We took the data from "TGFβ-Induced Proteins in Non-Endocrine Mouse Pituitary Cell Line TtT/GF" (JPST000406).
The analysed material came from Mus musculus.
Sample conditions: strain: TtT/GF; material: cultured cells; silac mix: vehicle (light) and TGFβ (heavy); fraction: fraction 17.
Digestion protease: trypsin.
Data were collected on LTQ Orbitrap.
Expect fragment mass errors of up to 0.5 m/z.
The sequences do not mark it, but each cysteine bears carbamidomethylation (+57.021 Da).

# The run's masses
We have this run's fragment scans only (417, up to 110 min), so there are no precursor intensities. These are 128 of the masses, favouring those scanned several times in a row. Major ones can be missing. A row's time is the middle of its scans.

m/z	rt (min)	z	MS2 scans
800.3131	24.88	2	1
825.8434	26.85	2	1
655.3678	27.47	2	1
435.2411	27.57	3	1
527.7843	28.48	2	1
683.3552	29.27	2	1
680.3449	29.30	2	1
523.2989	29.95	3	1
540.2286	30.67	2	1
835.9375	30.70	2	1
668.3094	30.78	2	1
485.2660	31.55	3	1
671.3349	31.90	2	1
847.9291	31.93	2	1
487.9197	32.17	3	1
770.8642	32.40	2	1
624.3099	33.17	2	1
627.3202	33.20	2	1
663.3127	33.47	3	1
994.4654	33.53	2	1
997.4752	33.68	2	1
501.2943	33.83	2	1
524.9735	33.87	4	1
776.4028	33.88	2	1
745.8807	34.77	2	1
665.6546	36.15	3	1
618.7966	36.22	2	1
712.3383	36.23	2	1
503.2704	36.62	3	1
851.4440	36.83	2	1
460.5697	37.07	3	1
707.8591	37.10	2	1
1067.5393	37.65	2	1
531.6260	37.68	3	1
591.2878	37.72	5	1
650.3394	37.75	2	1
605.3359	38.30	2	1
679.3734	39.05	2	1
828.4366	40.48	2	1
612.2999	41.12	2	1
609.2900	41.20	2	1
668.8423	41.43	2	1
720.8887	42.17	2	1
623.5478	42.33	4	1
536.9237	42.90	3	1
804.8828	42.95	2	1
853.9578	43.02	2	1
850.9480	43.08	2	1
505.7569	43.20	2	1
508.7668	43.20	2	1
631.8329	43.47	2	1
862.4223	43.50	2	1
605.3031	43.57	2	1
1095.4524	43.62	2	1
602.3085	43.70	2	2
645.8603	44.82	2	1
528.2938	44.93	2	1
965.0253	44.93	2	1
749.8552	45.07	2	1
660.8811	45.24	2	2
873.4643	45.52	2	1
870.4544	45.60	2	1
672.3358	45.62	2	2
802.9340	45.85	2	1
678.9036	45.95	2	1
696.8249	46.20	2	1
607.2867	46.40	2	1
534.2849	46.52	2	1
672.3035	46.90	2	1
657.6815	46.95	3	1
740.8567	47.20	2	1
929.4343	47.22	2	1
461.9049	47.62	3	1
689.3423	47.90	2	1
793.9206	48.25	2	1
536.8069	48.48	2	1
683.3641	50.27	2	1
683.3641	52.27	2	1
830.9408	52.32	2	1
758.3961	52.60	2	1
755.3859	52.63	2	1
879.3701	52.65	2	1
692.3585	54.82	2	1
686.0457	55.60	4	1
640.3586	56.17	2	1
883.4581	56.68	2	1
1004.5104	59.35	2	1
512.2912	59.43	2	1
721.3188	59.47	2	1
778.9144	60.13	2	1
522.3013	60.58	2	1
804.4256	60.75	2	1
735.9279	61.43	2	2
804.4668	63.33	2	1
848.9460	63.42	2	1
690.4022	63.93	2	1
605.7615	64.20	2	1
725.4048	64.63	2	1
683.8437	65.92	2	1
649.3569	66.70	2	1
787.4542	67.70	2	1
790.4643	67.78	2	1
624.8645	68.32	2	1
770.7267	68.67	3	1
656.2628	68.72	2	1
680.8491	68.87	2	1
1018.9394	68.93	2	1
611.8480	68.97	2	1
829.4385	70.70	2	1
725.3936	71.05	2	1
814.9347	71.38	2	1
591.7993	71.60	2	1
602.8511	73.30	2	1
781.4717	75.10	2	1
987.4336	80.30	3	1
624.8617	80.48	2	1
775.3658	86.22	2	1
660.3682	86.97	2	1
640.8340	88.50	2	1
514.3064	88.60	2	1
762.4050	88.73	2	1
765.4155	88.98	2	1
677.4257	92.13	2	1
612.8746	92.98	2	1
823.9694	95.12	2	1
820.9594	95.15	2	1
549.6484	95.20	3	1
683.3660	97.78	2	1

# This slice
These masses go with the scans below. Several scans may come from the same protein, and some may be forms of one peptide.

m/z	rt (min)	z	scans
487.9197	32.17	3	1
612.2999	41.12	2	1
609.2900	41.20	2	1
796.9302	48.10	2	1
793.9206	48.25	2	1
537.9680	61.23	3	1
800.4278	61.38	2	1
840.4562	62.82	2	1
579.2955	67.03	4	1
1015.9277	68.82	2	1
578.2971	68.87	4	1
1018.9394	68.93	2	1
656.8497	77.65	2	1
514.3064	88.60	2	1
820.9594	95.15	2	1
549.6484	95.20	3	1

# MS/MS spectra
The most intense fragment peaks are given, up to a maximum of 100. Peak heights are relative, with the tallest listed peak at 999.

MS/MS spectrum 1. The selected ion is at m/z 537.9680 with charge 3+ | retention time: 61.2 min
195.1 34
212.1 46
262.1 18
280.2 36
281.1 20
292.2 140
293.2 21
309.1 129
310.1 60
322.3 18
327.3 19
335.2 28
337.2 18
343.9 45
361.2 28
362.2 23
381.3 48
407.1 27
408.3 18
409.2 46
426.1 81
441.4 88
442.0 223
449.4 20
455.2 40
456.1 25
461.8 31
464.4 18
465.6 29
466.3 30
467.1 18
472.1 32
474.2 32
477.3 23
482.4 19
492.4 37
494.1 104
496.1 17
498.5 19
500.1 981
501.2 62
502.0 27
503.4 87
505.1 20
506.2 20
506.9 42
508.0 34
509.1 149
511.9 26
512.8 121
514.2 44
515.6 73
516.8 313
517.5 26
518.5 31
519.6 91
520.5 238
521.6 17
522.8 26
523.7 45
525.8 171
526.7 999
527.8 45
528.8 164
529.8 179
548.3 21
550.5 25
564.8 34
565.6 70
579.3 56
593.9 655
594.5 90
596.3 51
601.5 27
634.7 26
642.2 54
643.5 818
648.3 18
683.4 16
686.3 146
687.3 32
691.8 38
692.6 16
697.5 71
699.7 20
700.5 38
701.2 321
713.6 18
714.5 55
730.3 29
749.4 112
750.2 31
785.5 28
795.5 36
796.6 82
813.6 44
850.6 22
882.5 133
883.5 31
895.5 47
Hits: {"NPDVGLK(+6)PVWYSPK(+6)": 0.99}
Protein: Bifunctional glutamate/proline--tRNA ligase (Eprs1, Q8CGC7)
Assigned peaks:
- b2, 212.1
- b3-H2O, 309.1
- b4, 426.1
- y7++, 442.0
- y4 or y13+++, 500.1
- y8++, 509.1
- y10++, 593.9
- b6, 596.3
- y11++, 643.5
- y5, 686.3
- y5 iso1, 687.3
- y12++, 701.2
- y13++, 749.4
- y6, 785.5
- y7, 882.5
- y7 iso1, 883.5

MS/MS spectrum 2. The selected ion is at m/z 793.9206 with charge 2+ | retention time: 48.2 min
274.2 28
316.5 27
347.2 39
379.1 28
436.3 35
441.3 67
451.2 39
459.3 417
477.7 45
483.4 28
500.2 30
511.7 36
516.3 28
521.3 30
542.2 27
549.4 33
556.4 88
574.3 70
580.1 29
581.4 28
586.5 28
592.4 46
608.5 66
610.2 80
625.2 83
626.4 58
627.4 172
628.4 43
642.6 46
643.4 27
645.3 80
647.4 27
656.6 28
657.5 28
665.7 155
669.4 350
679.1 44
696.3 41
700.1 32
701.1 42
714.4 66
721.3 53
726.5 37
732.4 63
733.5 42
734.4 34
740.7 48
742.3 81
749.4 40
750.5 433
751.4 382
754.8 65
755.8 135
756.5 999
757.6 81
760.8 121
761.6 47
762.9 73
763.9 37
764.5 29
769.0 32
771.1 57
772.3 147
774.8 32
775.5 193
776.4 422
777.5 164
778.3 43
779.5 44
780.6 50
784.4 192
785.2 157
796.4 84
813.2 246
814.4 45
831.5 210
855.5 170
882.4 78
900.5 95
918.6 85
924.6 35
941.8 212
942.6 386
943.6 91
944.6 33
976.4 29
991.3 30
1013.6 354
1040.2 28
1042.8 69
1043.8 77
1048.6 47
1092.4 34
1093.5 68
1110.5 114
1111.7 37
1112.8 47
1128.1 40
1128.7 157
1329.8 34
Hits: {"SVSSNVASVSPIPAGSK": 0.99}
Protein: Cytoplasmic dynein 1 light intermediate chain 1 (Dync1li1, Q8R1Q8)
Assigned peaks:
- y5-H2O, 441.3
- y5, 459.3
- b6-H2O, 556.4
- b6, 574.3
- b7-H2O, 627.4
- b7, 645.3
- y7, 669.4
- b8-H2O, 714.4
- b8, 732.4
- y16++, 750.5
- y8, 756.5
- y8 iso1, 757.6
- b9, 831.5
- y9, 855.5
- b10-H2O, 900.5
- b10, 918.6
- y10-H2O, 924.6
- y10, 942.6
- y10 iso1, 943.6
- y11, 1013.6
- b12-H2O, 1110.5
- b12, 1128.7

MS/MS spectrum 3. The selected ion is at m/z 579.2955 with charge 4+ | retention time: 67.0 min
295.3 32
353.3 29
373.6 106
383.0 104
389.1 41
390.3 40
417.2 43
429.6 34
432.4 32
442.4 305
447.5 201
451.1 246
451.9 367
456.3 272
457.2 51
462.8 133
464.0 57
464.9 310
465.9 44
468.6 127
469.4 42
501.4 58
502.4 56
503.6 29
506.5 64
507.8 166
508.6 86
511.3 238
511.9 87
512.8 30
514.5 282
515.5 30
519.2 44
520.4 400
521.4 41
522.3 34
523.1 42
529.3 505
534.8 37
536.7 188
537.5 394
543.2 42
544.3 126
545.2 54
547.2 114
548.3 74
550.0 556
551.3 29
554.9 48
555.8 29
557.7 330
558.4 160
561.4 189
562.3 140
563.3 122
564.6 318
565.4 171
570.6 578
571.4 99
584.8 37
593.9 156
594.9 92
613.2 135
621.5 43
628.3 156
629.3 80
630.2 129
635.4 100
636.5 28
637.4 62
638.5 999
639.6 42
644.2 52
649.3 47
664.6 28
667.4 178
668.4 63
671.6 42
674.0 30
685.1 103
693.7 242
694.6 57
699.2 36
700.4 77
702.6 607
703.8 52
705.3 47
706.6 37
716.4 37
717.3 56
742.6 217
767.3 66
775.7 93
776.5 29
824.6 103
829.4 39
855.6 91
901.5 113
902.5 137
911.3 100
Hits: {"GQHVTGSPFQFTVGPLGEGGAHK(+6)": 0.90}
Protein: Filamin-B (Flnb, Q80X90)
Assigned peaks:
- b8++, 383.0
- b9++, 456.3
- y10++, 464.9
- y11++, 514.5
- b10++, 520.4
- y16+++, 550.0
- y12++, 564.6
- b11++, 593.9
- y13++, 638.5
- b7, 667.4
- b7 iso1, 668.4
- y14++, 702.6
- y16++, 824.6

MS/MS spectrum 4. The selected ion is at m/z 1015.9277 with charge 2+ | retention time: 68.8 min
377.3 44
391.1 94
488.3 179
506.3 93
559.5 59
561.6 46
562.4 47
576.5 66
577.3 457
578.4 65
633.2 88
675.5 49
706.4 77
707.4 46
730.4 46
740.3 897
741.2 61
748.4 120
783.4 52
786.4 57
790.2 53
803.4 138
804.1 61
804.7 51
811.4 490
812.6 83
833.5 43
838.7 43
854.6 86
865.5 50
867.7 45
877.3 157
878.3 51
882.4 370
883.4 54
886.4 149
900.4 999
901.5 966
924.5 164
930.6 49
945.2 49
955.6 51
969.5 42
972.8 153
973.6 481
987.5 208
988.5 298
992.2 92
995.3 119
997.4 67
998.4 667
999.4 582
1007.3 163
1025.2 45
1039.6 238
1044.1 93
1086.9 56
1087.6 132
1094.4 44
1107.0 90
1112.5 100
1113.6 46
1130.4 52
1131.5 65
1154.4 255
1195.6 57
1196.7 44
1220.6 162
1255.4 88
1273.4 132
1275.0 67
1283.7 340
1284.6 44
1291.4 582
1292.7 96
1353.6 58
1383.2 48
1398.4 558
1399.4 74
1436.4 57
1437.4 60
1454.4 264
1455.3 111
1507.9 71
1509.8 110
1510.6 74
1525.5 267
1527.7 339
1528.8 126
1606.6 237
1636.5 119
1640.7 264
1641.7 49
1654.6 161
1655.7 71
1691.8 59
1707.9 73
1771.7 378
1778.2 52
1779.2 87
Hits: {"MQMLEDEDDLAYAETEK": 0.99}
Protein: Cytoplasmic dynein 1 heavy chain 1 (Dync1h1, Q9JHU4)
Assigned peaks:
- y3, 377.3
- b3, 391.1
- y4-H2O, 488.3
- y4, 506.3
- y5, 577.3
- y5 iso1, 578.4
- b5, 633.2
- b6-H2O, 730.4
- y6, 740.3
- y6 iso1, 741.2
- b6, 748.4
- y7, 811.4
- b7, 877.3
- b7 iso1, 878.3
- y15++, 886.4
- y8, 924.5
- b8, 992.2
- y9, 1039.6
- y10, 1154.4
- b10, 1220.6
- b11-H2O, 1273.4
- y11, 1283.7
- y11 iso1, 1284.6
- b11, 1291.4
- y12, 1398.4
- y12 iso1, 1399.4
- b12-H2O, 1436.4
- b12-NH3, 1437.4
- b12, 1454.4
- b12 iso1, 1455.3
- y13-NH3, 1510.6
- b13, 1525.5
- y13, 1527.7
- y13 iso1, 1528.8
- b14-H2O, 1636.5
- y14, 1640.7
- y14 iso1, 1641.7
- b14, 1654.6
- b14 iso1, 1655.7
- y15, 1771.7

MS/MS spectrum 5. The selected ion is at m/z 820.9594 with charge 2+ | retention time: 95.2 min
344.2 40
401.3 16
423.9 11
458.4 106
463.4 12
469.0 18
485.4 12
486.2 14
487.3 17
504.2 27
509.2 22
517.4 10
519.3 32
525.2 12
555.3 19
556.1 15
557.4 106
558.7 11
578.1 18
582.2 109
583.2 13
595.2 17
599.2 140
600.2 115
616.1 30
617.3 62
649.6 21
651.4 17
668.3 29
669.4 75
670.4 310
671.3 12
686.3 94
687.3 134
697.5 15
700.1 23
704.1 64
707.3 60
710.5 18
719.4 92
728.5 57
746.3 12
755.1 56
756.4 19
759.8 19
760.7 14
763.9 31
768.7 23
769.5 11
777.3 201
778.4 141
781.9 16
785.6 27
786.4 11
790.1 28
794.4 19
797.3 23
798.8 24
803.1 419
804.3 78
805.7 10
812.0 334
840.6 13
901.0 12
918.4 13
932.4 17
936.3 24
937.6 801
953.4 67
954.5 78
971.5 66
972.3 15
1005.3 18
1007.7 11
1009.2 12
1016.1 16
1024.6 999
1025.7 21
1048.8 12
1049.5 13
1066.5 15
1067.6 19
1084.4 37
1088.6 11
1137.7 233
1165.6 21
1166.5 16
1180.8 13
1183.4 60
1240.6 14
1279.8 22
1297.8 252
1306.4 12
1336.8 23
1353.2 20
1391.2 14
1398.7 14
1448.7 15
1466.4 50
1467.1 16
Hits: {"NAGTCLSPAVIVGLLR": 0.99}
Protein: D-3-phosphoglycerate dehydrogenase (Phgdh, Q61753)
Assigned peaks:
- b4, 344.2
- y4, 458.4
- b5, 504.2
- y5, 557.4
- b6-H2O, 599.2
- b6, 617.3
- y12++, 649.6
- y6, 670.4
- y6 iso1, 671.3
- b7-H2O, 686.3
- b7-NH3, 687.3
- y13++, 700.1
- b7, 704.1
- y14-H2O++, 719.4
- y14++, 728.5
- y15++, 763.9
- p-H2O++, 812.0
- y9, 937.6
- b10-H2O, 953.4
- b10-NH3, 954.5
- b10, 971.5
- b10 iso1, 972.3
- y10, 1024.6
- y10 iso1, 1025.7
- b11, 1084.4
- y11, 1137.7
- b12-H2O, 1165.6
- y12-H2O, 1279.8
- y12, 1297.8
- b14-NH3, 1336.8

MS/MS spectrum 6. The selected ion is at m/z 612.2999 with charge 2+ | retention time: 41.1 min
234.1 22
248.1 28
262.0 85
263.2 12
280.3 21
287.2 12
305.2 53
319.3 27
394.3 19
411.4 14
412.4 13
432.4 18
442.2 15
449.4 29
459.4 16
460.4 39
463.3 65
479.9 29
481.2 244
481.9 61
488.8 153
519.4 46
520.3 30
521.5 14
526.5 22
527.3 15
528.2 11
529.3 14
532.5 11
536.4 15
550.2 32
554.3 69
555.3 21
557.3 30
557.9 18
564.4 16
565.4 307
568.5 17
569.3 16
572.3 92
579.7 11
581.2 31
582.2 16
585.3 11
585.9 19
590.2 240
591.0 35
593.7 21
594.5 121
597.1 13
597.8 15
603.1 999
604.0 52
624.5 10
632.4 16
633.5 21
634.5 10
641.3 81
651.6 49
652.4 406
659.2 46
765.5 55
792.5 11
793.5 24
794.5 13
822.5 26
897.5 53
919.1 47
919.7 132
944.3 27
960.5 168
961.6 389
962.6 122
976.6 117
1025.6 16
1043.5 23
Hits: {"CSGPGLSPGMVR(+6)": 0.99}
Protein: Filamin-A (Flna, Q8BTM8)
Assigned peaks:
- b2, 248.1
- y2, 280.3
- b3, 305.2
- y9++, 460.4
- y10++, 488.8
- b6-H2O, 554.3
- b6-H2O iso1, 555.3
- y5, 565.4
- b6, 572.3
- p-H2O++, 603.1
- b7-H2O, 641.3
- y6, 652.4
- b7, 659.2
- y7, 765.5
- y8, 822.5
- y9, 919.7
- b10, 944.3
- y10, 976.6
- b11, 1043.5

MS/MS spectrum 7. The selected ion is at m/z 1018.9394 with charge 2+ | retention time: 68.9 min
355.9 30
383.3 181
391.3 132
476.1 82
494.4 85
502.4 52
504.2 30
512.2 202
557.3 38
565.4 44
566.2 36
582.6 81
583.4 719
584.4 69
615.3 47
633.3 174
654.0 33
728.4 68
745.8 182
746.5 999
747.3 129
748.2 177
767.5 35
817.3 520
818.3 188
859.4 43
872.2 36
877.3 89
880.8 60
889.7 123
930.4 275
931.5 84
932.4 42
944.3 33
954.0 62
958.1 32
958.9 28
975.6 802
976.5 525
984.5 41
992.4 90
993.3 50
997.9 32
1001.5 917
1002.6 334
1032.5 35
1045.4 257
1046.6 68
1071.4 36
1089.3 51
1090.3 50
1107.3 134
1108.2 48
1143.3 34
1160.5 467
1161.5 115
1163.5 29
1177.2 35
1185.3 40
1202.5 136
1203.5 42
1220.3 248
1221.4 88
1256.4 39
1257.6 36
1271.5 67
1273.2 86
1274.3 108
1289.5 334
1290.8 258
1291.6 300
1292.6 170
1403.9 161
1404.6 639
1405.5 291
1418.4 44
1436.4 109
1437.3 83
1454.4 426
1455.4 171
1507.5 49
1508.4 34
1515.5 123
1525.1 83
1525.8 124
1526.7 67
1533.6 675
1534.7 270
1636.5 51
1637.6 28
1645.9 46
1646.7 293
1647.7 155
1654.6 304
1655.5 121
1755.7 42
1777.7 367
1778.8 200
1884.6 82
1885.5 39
Against scan 4, this peptide measures about 6.02 Da heavier. The peaks in common include that scan's b5, b6, b7, b8, b10, b11, b12 and b14. Shifted by that mass: scan 4's y3 to 383.3, y4 to 512.2, y5 to 583.4, y6 to 746.5, y7 to 817.3.
Hits: {"MQMLEDEDDLAYAETEK(+6)": 0.99}
Protein: Cytoplasmic dynein 1 heavy chain 1 (Dync1h1, Q9JHU4)
Assigned peaks:
- y3, 383.3
- a4, 476.1
- b4, 504.2
- y4, 512.2
- y5, 583.4
- y5 iso1, 584.4
- b5-H2O, 615.3
- b5, 633.3
- y6-H2O, 728.4
- y6, 746.5
- y6 iso1, 747.3
- b6, 748.2
- y13++, 767.5
- y7, 817.3
- y7 iso1, 818.3
- b7, 877.3
- y15++, 889.7
- y8, 930.4
- y8 iso1, 931.5
- y16-H2O++, 944.3
- b8, 992.4
- b8 iso1, 993.3
- y9, 1045.4
- y9 iso1, 1046.6
- b9-H2O, 1089.3
- b9, 1107.3
- b9 iso1, 1108.2
- y10, 1160.5
- y10 iso1, 1161.5
- b10-H2O, 1202.5
- b10, 1220.3
- b10 iso1, 1221.4
- y11-H2O, 1271.5
- y11, 1289.5
- b11, 1291.6
- b11 iso1, 1292.6
- y12, 1404.6
- y12 iso1, 1405.5
- b12-H2O, 1436.4
- b12-H2O iso1, 1437.3
- b12, 1454.4
- b12 iso1, 1455.4
- b13-H2O, 1507.5
- b13-H2O iso1, 1508.4
- y13, 1533.6
- y13 iso1, 1534.7
- b14-H2O, 1636.5
- y14, 1646.7
- y14 iso1, 1647.7
- b14, 1654.6
- b14 iso1, 1655.5
- b15, 1755.7
- y15, 1777.7
- y15 iso1, 1778.8
- b16, 1884.6
- b16 iso1, 1885.5

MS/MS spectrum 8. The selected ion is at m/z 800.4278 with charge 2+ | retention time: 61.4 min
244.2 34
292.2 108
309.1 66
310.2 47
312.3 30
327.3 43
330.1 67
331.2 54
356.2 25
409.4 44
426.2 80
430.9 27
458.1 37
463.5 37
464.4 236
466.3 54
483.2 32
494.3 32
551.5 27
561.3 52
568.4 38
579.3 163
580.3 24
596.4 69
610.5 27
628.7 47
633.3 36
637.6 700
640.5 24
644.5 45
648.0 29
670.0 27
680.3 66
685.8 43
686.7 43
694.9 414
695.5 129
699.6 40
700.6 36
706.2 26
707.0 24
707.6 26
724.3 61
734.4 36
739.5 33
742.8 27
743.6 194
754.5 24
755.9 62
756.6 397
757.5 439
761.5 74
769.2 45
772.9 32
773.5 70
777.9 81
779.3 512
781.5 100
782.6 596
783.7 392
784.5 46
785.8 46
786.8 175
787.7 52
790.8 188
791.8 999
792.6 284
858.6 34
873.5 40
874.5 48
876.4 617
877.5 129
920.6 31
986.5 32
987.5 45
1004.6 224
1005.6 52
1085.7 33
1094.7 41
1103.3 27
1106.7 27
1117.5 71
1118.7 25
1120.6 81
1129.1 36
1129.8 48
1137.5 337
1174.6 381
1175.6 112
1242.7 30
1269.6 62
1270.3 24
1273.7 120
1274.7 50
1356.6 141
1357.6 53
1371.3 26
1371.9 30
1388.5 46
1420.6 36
Compared with scan 1, this peptide measures about 12.04 Da lighter. Shared peaks include that scan's b4. Shifted by that mass, divided by the ion's charge: that scan's y11++ to 637.6, y12++ to 694.9, y13++ to 743.6.
Hits: {"NPDVGLKPVWYSPK": 0.99}
Protein: Bifunctional glutamate/proline--tRNA ligase (Eprs1, Q8CGC7)
Assigned peaks:
- y2, 244.2
- b3-H2O, 309.1
- y3, 331.2
- b4, 426.2
- b5, 483.2
- b6-NH3, 579.3
- b6-NH3 iso1, 580.3
- y11++, 637.6
- y5, 680.3
- y12++, 694.9
- b7, 724.3
- y13++, 743.6
- y6, 779.3
- p-H2O++, 791.8
- y7, 876.4
- y7 iso1, 877.5
- b9, 920.6
- y8-H2O, 986.5
- y8-NH3, 987.5
- y8, 1004.6
- y8 iso1, 1005.6
- b10, 1106.7
- y10, 1174.6
- y10 iso1, 1175.6
- b11, 1269.6
- y11, 1273.7
- y11 iso1, 1274.7
- b12, 1356.6
- b12 iso1, 1357.6

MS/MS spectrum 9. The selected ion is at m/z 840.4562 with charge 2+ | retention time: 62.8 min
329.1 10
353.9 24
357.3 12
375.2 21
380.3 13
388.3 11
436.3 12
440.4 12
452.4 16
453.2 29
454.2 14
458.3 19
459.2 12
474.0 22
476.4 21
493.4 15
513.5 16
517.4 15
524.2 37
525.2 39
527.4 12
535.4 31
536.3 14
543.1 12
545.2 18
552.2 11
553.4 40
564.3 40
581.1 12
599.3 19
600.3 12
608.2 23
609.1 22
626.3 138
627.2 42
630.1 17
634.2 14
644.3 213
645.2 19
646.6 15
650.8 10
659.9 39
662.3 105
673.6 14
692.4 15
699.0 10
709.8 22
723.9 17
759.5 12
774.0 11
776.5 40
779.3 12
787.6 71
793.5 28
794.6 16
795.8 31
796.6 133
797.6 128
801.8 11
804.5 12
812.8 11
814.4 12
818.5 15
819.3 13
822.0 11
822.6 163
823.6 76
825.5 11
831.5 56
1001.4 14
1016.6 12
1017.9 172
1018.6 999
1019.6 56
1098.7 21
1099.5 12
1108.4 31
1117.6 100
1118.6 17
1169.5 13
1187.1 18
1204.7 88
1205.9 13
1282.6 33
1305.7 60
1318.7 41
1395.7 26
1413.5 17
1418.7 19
Hits: {"CTLTSVPQTQALLNK(+6)": 0.99}
Protein: Protein transport protein Sec24A (Sec24a, Q3U2P1)
Assigned peaks:
- b3, 375.2
- a5, 535.4
- y5, 564.3
- b6-H2O, 644.3
- b6-H2O iso1, 645.2
- b6, 662.3
- y7-NH3, 776.5
- y7, 793.5
- y7 iso1, 794.6
- p-H2O++, 831.5
- y9, 1018.6
- y9 iso1, 1019.6
- y10, 1117.6
- y10 iso1, 1118.6
- y11, 1204.7
- y11 iso1, 1205.9
- b12-H2O, 1282.6
- y12, 1305.7
- b13-H2O, 1395.7

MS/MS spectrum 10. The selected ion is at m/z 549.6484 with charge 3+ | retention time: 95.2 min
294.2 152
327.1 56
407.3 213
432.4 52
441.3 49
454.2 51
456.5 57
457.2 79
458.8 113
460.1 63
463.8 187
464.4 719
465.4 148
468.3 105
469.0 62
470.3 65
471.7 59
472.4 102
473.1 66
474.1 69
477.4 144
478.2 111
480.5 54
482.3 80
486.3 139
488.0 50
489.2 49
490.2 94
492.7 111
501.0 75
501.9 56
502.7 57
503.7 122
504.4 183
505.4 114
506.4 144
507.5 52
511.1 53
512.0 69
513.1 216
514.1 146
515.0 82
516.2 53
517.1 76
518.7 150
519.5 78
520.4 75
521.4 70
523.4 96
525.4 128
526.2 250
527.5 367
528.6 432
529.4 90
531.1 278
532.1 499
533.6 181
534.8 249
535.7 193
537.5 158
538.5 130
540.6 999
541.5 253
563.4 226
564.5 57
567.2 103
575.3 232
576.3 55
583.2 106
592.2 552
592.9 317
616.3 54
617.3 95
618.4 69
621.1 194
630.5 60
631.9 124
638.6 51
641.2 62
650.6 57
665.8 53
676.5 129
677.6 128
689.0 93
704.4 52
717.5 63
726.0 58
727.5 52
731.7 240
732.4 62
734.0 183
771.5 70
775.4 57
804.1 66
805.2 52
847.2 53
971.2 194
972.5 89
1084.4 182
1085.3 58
Against scan 5, the neutral mass is about 6.02 Da heavier. Recurring here: scan 5's b5, b6, b7 and b11. Moved by the same mass, divided by the ion's charge: scan 5's y4 to 464.4, y5 to 563.4, y6 to 676.5, y14++ to 731.7.
Hits: {"NAGTCLSPAVIVGLLR(+6)": 0.99}
Protein: D-3-phosphoglycerate dehydrogenase (Phgdh, Q61753)
Assigned peaks:
- y2, 294.2
- b4-NH3, 327.1
- y3, 407.3
- y4, 464.4
- y4 iso1, 465.4
- y9++, 472.4
- b10-H2O++, 477.4
- b10++ or b5-H2O, 486.3
- b5, 504.4
- y5, 563.4
- y5 iso1, 564.5
- b12++, 592.2
- b6, 617.3
- b13++, 621.1
- y6, 676.5
- b7, 704.4
- y14++, 731.7
- b15++, 734.0
- b11, 1084.4
- b11 iso1, 1085.3

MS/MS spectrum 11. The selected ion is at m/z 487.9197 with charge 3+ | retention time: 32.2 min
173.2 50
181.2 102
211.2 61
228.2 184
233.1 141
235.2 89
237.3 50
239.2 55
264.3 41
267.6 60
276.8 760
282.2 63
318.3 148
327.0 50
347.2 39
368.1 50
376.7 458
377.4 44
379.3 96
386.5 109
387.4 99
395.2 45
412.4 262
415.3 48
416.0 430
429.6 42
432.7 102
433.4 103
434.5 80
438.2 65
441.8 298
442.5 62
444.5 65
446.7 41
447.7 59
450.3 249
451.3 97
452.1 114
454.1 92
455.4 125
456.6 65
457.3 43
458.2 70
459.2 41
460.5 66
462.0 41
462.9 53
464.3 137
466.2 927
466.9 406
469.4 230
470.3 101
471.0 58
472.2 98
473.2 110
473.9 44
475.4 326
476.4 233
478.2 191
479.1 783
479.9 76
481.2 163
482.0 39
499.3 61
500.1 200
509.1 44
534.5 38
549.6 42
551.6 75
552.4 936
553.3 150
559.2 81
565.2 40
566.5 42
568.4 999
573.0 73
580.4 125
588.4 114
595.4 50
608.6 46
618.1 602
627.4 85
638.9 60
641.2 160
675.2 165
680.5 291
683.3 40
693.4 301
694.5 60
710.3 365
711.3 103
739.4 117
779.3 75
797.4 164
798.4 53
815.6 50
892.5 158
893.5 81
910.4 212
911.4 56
Hits: {"LNVHMDSIPHHR(+6)": 0.99}
Protein: Thioredoxin reductase-like selenoprotein T (Selenot, P62342)
Assigned peaks:
- y1, 181.2
- b2-NH3, 211.2
- b2, 228.2
- y4++, 276.8
- y2, 318.3
- y6++, 376.7
- y3, 455.4
- b4, 464.3
- y8++, 500.1
- y4, 552.4
- y4 iso1, 553.3
- y9++, 568.4
- b5, 595.4
- y10++, 618.1
- b11++, 641.2
- y11++, 675.2
- b6, 710.3
- b6 iso1, 711.3
- b7, 797.4
- b7 iso1, 798.4
- b8, 910.4
- b8 iso1, 911.4

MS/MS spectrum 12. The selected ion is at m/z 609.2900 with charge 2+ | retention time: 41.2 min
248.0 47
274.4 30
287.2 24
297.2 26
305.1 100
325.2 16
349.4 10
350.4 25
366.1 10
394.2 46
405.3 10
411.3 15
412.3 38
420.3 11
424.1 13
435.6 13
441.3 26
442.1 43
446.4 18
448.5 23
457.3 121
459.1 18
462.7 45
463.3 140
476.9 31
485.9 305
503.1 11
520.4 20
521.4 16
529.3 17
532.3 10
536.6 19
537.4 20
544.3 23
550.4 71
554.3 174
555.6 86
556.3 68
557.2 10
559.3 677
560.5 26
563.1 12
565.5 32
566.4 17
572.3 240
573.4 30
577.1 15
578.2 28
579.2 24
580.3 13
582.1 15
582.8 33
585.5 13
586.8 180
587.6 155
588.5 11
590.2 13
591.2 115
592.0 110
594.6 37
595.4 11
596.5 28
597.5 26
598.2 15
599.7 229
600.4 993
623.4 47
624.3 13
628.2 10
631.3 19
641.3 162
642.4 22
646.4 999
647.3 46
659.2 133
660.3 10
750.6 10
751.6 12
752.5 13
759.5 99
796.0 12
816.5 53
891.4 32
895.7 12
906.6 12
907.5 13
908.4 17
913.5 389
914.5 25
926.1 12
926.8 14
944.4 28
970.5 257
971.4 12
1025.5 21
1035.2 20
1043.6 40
Against scan 6, the neutral mass is about 6.02 Da lighter. The peaks in common include that scan's b2, b3, b6, b7, b10 and b11. Shifted by that mass: that scan's y2 to 274.4, y5 to 559.3, y6 to 646.4, y7 to 759.5, y8 to 816.5.
Hits: {"CSGPGLSPGMVR": 0.99}
Protein: Filamin-A (Flna, Q8BTM8)
Assigned peaks:
- b2, 248.0
- y2, 274.4
- b3-H2O, 287.2
- b3, 305.1
- b5-H2O, 441.3
- y9++, 457.3
- y10++, 485.9
- b6-H2O, 554.3
- y5, 559.3
- y5 iso1, 560.5
- b6, 572.3
- b6 iso1, 573.4
- p-H2O++, 600.4
- b7-H2O, 641.3
- b7-H2O iso1, 642.4
- y6, 646.4
- y6 iso1, 647.3
- b7, 659.2
- b7 iso1, 660.3
- y7, 759.5
- y8, 816.5
- y9, 913.5
- y9 iso1, 914.5
- b10, 944.4
- y10, 970.5
- y10 iso1, 971.4
- b11-H2O, 1025.5
- b11, 1043.6

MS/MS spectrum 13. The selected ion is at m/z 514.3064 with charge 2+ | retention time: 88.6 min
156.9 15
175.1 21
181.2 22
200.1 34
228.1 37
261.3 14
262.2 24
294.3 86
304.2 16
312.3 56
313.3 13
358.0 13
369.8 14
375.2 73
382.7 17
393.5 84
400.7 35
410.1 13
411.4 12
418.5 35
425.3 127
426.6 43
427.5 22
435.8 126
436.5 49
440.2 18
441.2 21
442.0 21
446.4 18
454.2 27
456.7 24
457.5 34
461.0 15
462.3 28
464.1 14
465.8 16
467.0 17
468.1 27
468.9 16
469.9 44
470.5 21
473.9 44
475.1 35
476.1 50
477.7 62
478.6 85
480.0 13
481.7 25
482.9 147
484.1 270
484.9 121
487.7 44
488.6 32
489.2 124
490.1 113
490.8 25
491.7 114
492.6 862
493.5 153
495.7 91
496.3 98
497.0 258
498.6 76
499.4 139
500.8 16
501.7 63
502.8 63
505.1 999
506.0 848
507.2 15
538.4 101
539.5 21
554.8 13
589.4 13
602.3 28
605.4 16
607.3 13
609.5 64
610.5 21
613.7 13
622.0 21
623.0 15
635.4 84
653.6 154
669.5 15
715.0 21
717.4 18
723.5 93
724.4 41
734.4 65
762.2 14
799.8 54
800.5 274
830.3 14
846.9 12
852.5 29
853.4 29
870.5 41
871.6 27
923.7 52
Hits: {"NLM(ox)FLVLR(+6)": 0.99}
Protein: Asparagine--tRNA ligase, cytoplasmic (Nars1, Q8BP47)
Assigned peaks:
- y1, 181.2
- a2, 200.1
- b2, 228.1
- y2, 294.3
- b3, 375.2
- y3, 393.5
- p-H2O++, 505.1
- b5, 635.4
- y5, 653.6
- b6, 734.4
- y6, 800.5

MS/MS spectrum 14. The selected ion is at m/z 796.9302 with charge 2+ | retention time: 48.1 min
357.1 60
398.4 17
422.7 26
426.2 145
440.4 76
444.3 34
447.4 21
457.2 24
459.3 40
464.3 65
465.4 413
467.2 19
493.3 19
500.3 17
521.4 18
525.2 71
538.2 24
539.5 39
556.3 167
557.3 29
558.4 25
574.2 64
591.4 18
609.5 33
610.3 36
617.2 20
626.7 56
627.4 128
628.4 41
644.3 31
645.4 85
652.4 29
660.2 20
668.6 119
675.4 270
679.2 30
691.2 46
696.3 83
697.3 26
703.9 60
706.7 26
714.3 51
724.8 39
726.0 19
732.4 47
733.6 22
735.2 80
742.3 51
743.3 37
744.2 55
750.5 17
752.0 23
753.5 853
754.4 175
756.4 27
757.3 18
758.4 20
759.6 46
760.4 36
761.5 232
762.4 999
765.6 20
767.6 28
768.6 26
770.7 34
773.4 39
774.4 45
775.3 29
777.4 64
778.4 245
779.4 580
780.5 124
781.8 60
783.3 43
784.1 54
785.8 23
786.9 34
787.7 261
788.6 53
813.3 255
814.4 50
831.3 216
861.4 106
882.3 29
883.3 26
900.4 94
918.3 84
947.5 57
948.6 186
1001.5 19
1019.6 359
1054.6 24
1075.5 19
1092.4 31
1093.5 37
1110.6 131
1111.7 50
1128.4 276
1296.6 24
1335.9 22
Against scan 2, this peptide measures about 6.02 Da heavier. Shared peaks include scan 2's b6, b7, b8, b9, b10 and b12. Shifted by that mass: that scan's y5 to 465.4, y7 to 675.4, y8 to 762.4, y9 to 861.4, y10 to 948.6.
Hits: {"SVSSNVASVSPIPAGSK(+6)": 0.99}
Protein: Cytoplasmic dynein 1 light intermediate chain 1 (Dync1li1, Q8R1Q8)
Assigned peaks:
- b5-H2O, 457.2
- y5, 465.4
- b6-H2O, 556.3
- b6, 574.2
- b7-H2O, 627.4
- b7, 645.4
- y7, 675.4
- b8-H2O, 714.3
- b8, 732.4
- b8 iso1, 733.6
- y16++, 753.5
- y8, 762.4
- p-H2O++, 787.7
- b9-H2O, 813.3
- b9, 831.3
- y9, 861.4
- b10-H2O, 900.4
- b10, 918.3
- y10, 948.6
- y11, 1019.6
- b12-H2O, 1110.6
- b12, 1128.4
- b14, 1296.6

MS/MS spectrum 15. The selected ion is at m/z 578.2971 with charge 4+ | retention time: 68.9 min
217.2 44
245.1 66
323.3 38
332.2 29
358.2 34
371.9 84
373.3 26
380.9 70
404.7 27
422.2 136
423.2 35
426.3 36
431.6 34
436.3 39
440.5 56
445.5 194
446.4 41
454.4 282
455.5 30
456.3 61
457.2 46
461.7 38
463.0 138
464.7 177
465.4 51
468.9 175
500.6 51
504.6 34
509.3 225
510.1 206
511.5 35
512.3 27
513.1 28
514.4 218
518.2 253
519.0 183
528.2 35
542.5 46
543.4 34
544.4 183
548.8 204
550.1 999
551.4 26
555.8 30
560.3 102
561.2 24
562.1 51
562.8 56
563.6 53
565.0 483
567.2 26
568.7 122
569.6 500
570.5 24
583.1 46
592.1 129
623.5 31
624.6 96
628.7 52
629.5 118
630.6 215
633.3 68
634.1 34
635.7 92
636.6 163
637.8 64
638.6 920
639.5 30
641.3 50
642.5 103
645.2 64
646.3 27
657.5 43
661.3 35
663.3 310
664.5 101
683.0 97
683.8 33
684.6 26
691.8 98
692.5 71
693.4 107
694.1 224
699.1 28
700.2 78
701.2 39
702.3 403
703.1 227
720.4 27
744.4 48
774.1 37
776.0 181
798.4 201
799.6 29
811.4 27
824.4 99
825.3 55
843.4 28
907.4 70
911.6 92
Hits: {"GQHVPGSPFQFTVGPLGEGGAHK(+6)": 0.99}
Protein: Filamin-A (Flna, Q8BTM8) (or a close relative)
Assigned peaks:
- b4, 422.2
- b4 iso1, 423.2
- b9++, 454.4
- y10++, 464.7
- y11++, 514.4
- b10++, 518.2
- y16+++, 550.1
- y12++, 565.0
- b11++ or y18-H2O+++, 592.1
- y19+++, 630.6
- y13++, 638.6
- b12++, 642.5
- y7, 661.3
- b7, 663.3
- b7 iso1, 664.5
- b13-H2O++, 683.0
- b13++, 691.8
- y14++, 702.3
- y15++, 776.0
- y16++, 824.4
- b9, 907.4

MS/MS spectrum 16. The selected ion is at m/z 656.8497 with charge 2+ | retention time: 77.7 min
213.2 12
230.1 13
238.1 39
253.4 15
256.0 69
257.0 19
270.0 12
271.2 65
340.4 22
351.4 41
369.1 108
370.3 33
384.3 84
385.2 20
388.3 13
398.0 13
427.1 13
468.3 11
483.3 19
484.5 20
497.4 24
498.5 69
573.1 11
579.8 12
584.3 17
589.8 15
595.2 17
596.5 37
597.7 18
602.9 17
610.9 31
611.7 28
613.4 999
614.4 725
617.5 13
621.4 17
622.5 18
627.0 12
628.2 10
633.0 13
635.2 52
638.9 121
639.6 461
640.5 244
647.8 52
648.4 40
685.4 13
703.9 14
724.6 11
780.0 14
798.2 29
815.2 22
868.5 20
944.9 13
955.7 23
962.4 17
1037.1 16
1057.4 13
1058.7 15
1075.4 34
Hits: {"DNQSGSLLFIGR(+6)": 0.90}
Protein: Serpin H1 (Serpinh1, P19324)
Assigned peaks:
- y2, 238.1
- y3, 351.4
- y4, 498.5
- y5, 611.7
- y8, 868.5
- y9, 955.7

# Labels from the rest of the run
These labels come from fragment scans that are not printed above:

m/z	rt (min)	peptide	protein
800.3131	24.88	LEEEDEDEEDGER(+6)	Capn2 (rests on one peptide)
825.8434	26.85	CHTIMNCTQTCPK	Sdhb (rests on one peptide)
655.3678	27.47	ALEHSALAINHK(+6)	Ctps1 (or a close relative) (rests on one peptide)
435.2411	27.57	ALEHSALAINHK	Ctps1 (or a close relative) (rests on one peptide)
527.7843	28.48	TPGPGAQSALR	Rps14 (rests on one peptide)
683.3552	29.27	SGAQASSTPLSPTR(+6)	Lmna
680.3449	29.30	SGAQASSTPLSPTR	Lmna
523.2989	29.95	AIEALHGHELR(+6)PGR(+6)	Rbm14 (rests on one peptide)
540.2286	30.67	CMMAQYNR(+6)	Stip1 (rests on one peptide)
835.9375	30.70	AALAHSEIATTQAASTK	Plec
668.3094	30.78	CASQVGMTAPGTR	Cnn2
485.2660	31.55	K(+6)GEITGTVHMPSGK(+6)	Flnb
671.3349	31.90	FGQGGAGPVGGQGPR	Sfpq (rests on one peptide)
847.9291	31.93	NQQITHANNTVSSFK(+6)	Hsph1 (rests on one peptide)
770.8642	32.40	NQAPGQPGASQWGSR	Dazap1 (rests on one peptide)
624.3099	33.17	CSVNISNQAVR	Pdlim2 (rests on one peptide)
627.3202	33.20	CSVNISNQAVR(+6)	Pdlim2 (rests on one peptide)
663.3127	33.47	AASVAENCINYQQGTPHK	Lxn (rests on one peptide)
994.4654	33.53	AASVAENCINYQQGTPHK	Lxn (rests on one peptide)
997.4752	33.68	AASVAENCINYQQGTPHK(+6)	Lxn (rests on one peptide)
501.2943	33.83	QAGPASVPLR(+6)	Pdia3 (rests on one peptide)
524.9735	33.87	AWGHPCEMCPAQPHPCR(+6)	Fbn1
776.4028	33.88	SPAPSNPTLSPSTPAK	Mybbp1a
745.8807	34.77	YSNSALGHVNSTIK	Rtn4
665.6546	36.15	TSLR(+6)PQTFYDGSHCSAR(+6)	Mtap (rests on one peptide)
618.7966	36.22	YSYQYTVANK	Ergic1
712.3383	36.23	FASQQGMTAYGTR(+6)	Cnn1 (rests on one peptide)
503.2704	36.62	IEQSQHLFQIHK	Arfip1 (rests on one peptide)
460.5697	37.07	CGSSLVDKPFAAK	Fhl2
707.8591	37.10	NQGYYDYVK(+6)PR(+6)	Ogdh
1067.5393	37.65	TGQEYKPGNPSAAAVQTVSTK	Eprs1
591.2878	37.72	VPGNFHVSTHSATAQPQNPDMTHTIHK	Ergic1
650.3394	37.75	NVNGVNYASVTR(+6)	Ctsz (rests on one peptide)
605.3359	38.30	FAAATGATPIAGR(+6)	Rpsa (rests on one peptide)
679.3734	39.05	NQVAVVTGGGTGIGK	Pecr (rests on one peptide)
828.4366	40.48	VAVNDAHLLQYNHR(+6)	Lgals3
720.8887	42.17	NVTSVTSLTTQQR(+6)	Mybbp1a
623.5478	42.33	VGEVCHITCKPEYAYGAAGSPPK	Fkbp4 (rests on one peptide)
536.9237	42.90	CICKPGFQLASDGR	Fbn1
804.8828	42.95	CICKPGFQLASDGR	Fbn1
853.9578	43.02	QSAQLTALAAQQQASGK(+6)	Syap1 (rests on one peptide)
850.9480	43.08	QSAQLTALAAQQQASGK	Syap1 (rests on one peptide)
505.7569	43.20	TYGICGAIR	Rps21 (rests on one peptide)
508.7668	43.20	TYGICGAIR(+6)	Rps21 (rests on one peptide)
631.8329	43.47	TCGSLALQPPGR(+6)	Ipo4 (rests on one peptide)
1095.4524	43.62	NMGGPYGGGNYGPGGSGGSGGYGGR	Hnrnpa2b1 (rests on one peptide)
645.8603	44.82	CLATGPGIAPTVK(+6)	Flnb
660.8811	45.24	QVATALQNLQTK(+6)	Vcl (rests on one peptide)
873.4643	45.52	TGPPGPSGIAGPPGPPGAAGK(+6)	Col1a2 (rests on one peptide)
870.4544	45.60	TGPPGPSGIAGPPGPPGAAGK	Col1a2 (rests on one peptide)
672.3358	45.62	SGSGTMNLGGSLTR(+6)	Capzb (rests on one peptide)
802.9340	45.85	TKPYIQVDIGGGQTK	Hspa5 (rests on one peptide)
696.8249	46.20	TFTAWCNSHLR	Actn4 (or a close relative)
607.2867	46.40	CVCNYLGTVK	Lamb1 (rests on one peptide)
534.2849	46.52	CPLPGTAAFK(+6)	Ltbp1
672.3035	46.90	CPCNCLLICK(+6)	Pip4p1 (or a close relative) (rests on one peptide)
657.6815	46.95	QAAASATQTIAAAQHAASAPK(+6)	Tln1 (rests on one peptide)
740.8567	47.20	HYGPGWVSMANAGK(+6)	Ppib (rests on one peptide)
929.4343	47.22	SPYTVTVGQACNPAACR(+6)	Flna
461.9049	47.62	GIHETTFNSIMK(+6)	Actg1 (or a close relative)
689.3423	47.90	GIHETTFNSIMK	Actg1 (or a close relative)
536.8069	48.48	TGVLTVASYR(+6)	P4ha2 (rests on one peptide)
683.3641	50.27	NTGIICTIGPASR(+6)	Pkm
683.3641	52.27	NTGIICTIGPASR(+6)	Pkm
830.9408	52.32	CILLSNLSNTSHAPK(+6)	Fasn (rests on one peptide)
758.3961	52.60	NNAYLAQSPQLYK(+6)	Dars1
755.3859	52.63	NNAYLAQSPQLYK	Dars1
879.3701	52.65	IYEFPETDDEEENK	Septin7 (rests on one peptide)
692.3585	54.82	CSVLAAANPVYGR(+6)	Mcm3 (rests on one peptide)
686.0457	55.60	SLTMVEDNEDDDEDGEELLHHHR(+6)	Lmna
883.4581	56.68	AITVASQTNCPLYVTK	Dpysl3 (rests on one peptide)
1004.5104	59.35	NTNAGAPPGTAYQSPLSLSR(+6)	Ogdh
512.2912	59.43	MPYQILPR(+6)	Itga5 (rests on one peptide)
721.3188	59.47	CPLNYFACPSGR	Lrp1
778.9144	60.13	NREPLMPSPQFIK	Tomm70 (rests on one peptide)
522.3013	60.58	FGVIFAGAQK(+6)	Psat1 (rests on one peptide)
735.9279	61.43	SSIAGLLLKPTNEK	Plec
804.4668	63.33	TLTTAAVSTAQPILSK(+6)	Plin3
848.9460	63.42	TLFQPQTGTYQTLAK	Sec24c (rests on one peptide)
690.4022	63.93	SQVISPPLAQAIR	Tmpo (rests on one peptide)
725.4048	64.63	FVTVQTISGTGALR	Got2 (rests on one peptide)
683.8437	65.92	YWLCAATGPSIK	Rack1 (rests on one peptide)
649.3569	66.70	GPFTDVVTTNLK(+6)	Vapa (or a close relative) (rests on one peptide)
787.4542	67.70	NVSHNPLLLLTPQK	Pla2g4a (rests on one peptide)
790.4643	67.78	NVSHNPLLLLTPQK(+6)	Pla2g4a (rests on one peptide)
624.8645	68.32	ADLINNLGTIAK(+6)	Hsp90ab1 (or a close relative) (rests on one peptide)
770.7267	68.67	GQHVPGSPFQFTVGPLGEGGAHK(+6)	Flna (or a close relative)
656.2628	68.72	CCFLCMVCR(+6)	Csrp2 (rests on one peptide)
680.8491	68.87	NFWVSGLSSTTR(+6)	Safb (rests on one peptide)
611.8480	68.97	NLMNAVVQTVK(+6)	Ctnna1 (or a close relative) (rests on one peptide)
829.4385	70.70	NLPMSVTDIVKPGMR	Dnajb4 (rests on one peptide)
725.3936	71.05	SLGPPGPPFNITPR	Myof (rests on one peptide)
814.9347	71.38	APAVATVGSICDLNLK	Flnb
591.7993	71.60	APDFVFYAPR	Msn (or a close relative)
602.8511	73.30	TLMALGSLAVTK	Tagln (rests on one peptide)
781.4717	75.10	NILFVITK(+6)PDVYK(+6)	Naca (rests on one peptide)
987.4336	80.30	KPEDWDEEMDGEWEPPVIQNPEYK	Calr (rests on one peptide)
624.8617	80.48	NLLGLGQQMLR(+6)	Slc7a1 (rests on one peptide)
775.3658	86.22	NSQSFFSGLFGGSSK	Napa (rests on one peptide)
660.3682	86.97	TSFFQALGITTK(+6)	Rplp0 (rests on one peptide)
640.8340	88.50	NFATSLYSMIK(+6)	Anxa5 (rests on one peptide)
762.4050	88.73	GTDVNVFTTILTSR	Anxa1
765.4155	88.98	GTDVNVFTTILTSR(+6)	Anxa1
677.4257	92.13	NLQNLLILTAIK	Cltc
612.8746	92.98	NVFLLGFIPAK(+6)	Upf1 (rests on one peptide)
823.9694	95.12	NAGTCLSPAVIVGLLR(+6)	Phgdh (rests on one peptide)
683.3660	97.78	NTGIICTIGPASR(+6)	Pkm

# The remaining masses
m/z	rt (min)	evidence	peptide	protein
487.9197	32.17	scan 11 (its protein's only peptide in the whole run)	LNVHMDSIPHHR(+6)	Selenot (rests on one peptide)
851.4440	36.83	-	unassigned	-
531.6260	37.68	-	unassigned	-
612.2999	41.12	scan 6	CSGPGLSPGMVR(+6)	Flna
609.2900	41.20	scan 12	CSGPGLSPGMVR	Flna
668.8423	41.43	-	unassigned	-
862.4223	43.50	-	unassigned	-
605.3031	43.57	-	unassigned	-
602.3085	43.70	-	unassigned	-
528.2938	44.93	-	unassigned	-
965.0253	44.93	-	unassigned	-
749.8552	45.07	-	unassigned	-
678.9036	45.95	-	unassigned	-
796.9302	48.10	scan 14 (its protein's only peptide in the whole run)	SVSSNVASVSPIPAGSK(+6)	Dync1li1 (rests on one peptide)
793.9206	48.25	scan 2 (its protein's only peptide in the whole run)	SVSSNVASVSPIPAGSK	Dync1li1 (rests on one peptide)
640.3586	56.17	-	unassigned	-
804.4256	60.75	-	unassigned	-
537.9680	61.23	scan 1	NPDVGLK(+6)PVWYSPK(+6)	Eprs1
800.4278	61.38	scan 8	NPDVGLKPVWYSPK	Eprs1
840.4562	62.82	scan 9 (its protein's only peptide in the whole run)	CTLTSVPQTQALLNK(+6)	Sec24a (rests on one peptide)
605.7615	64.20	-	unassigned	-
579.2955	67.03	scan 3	GQHVTGSPFQFTVGPLGEGGAHK(+6)	Flnb
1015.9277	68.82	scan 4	MQMLEDEDDLAYAETEK	Dync1h1
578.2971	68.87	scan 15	GQHVPGSPFQFTVGPLGEGGAHK(+6)	Flna (or a close relative)
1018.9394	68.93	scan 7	MQMLEDEDDLAYAETEK(+6)	Dync1h1
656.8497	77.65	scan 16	DNQSGSLLFIGR(+6)	Serpinh1
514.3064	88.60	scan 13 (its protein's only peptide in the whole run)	NLM(ox)FLVLR(+6)	Nars1 (rests on one peptide)
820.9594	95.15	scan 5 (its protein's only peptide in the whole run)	NAGTCLSPAVIVGLLR	Phgdh (rests on one peptide)
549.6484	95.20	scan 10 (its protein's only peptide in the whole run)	NAGTCLSPAVIVGLLR(+6)	Phgdh (rests on one peptide)

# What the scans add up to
- Scans 6, 12 and 15: 2 peptides of Filamin-A (Flna, Q8BTM8). These scans cover residues 1453-1464 and 2218-2240 of its 2647 residues. 1 of the peptides could also come from a close relative.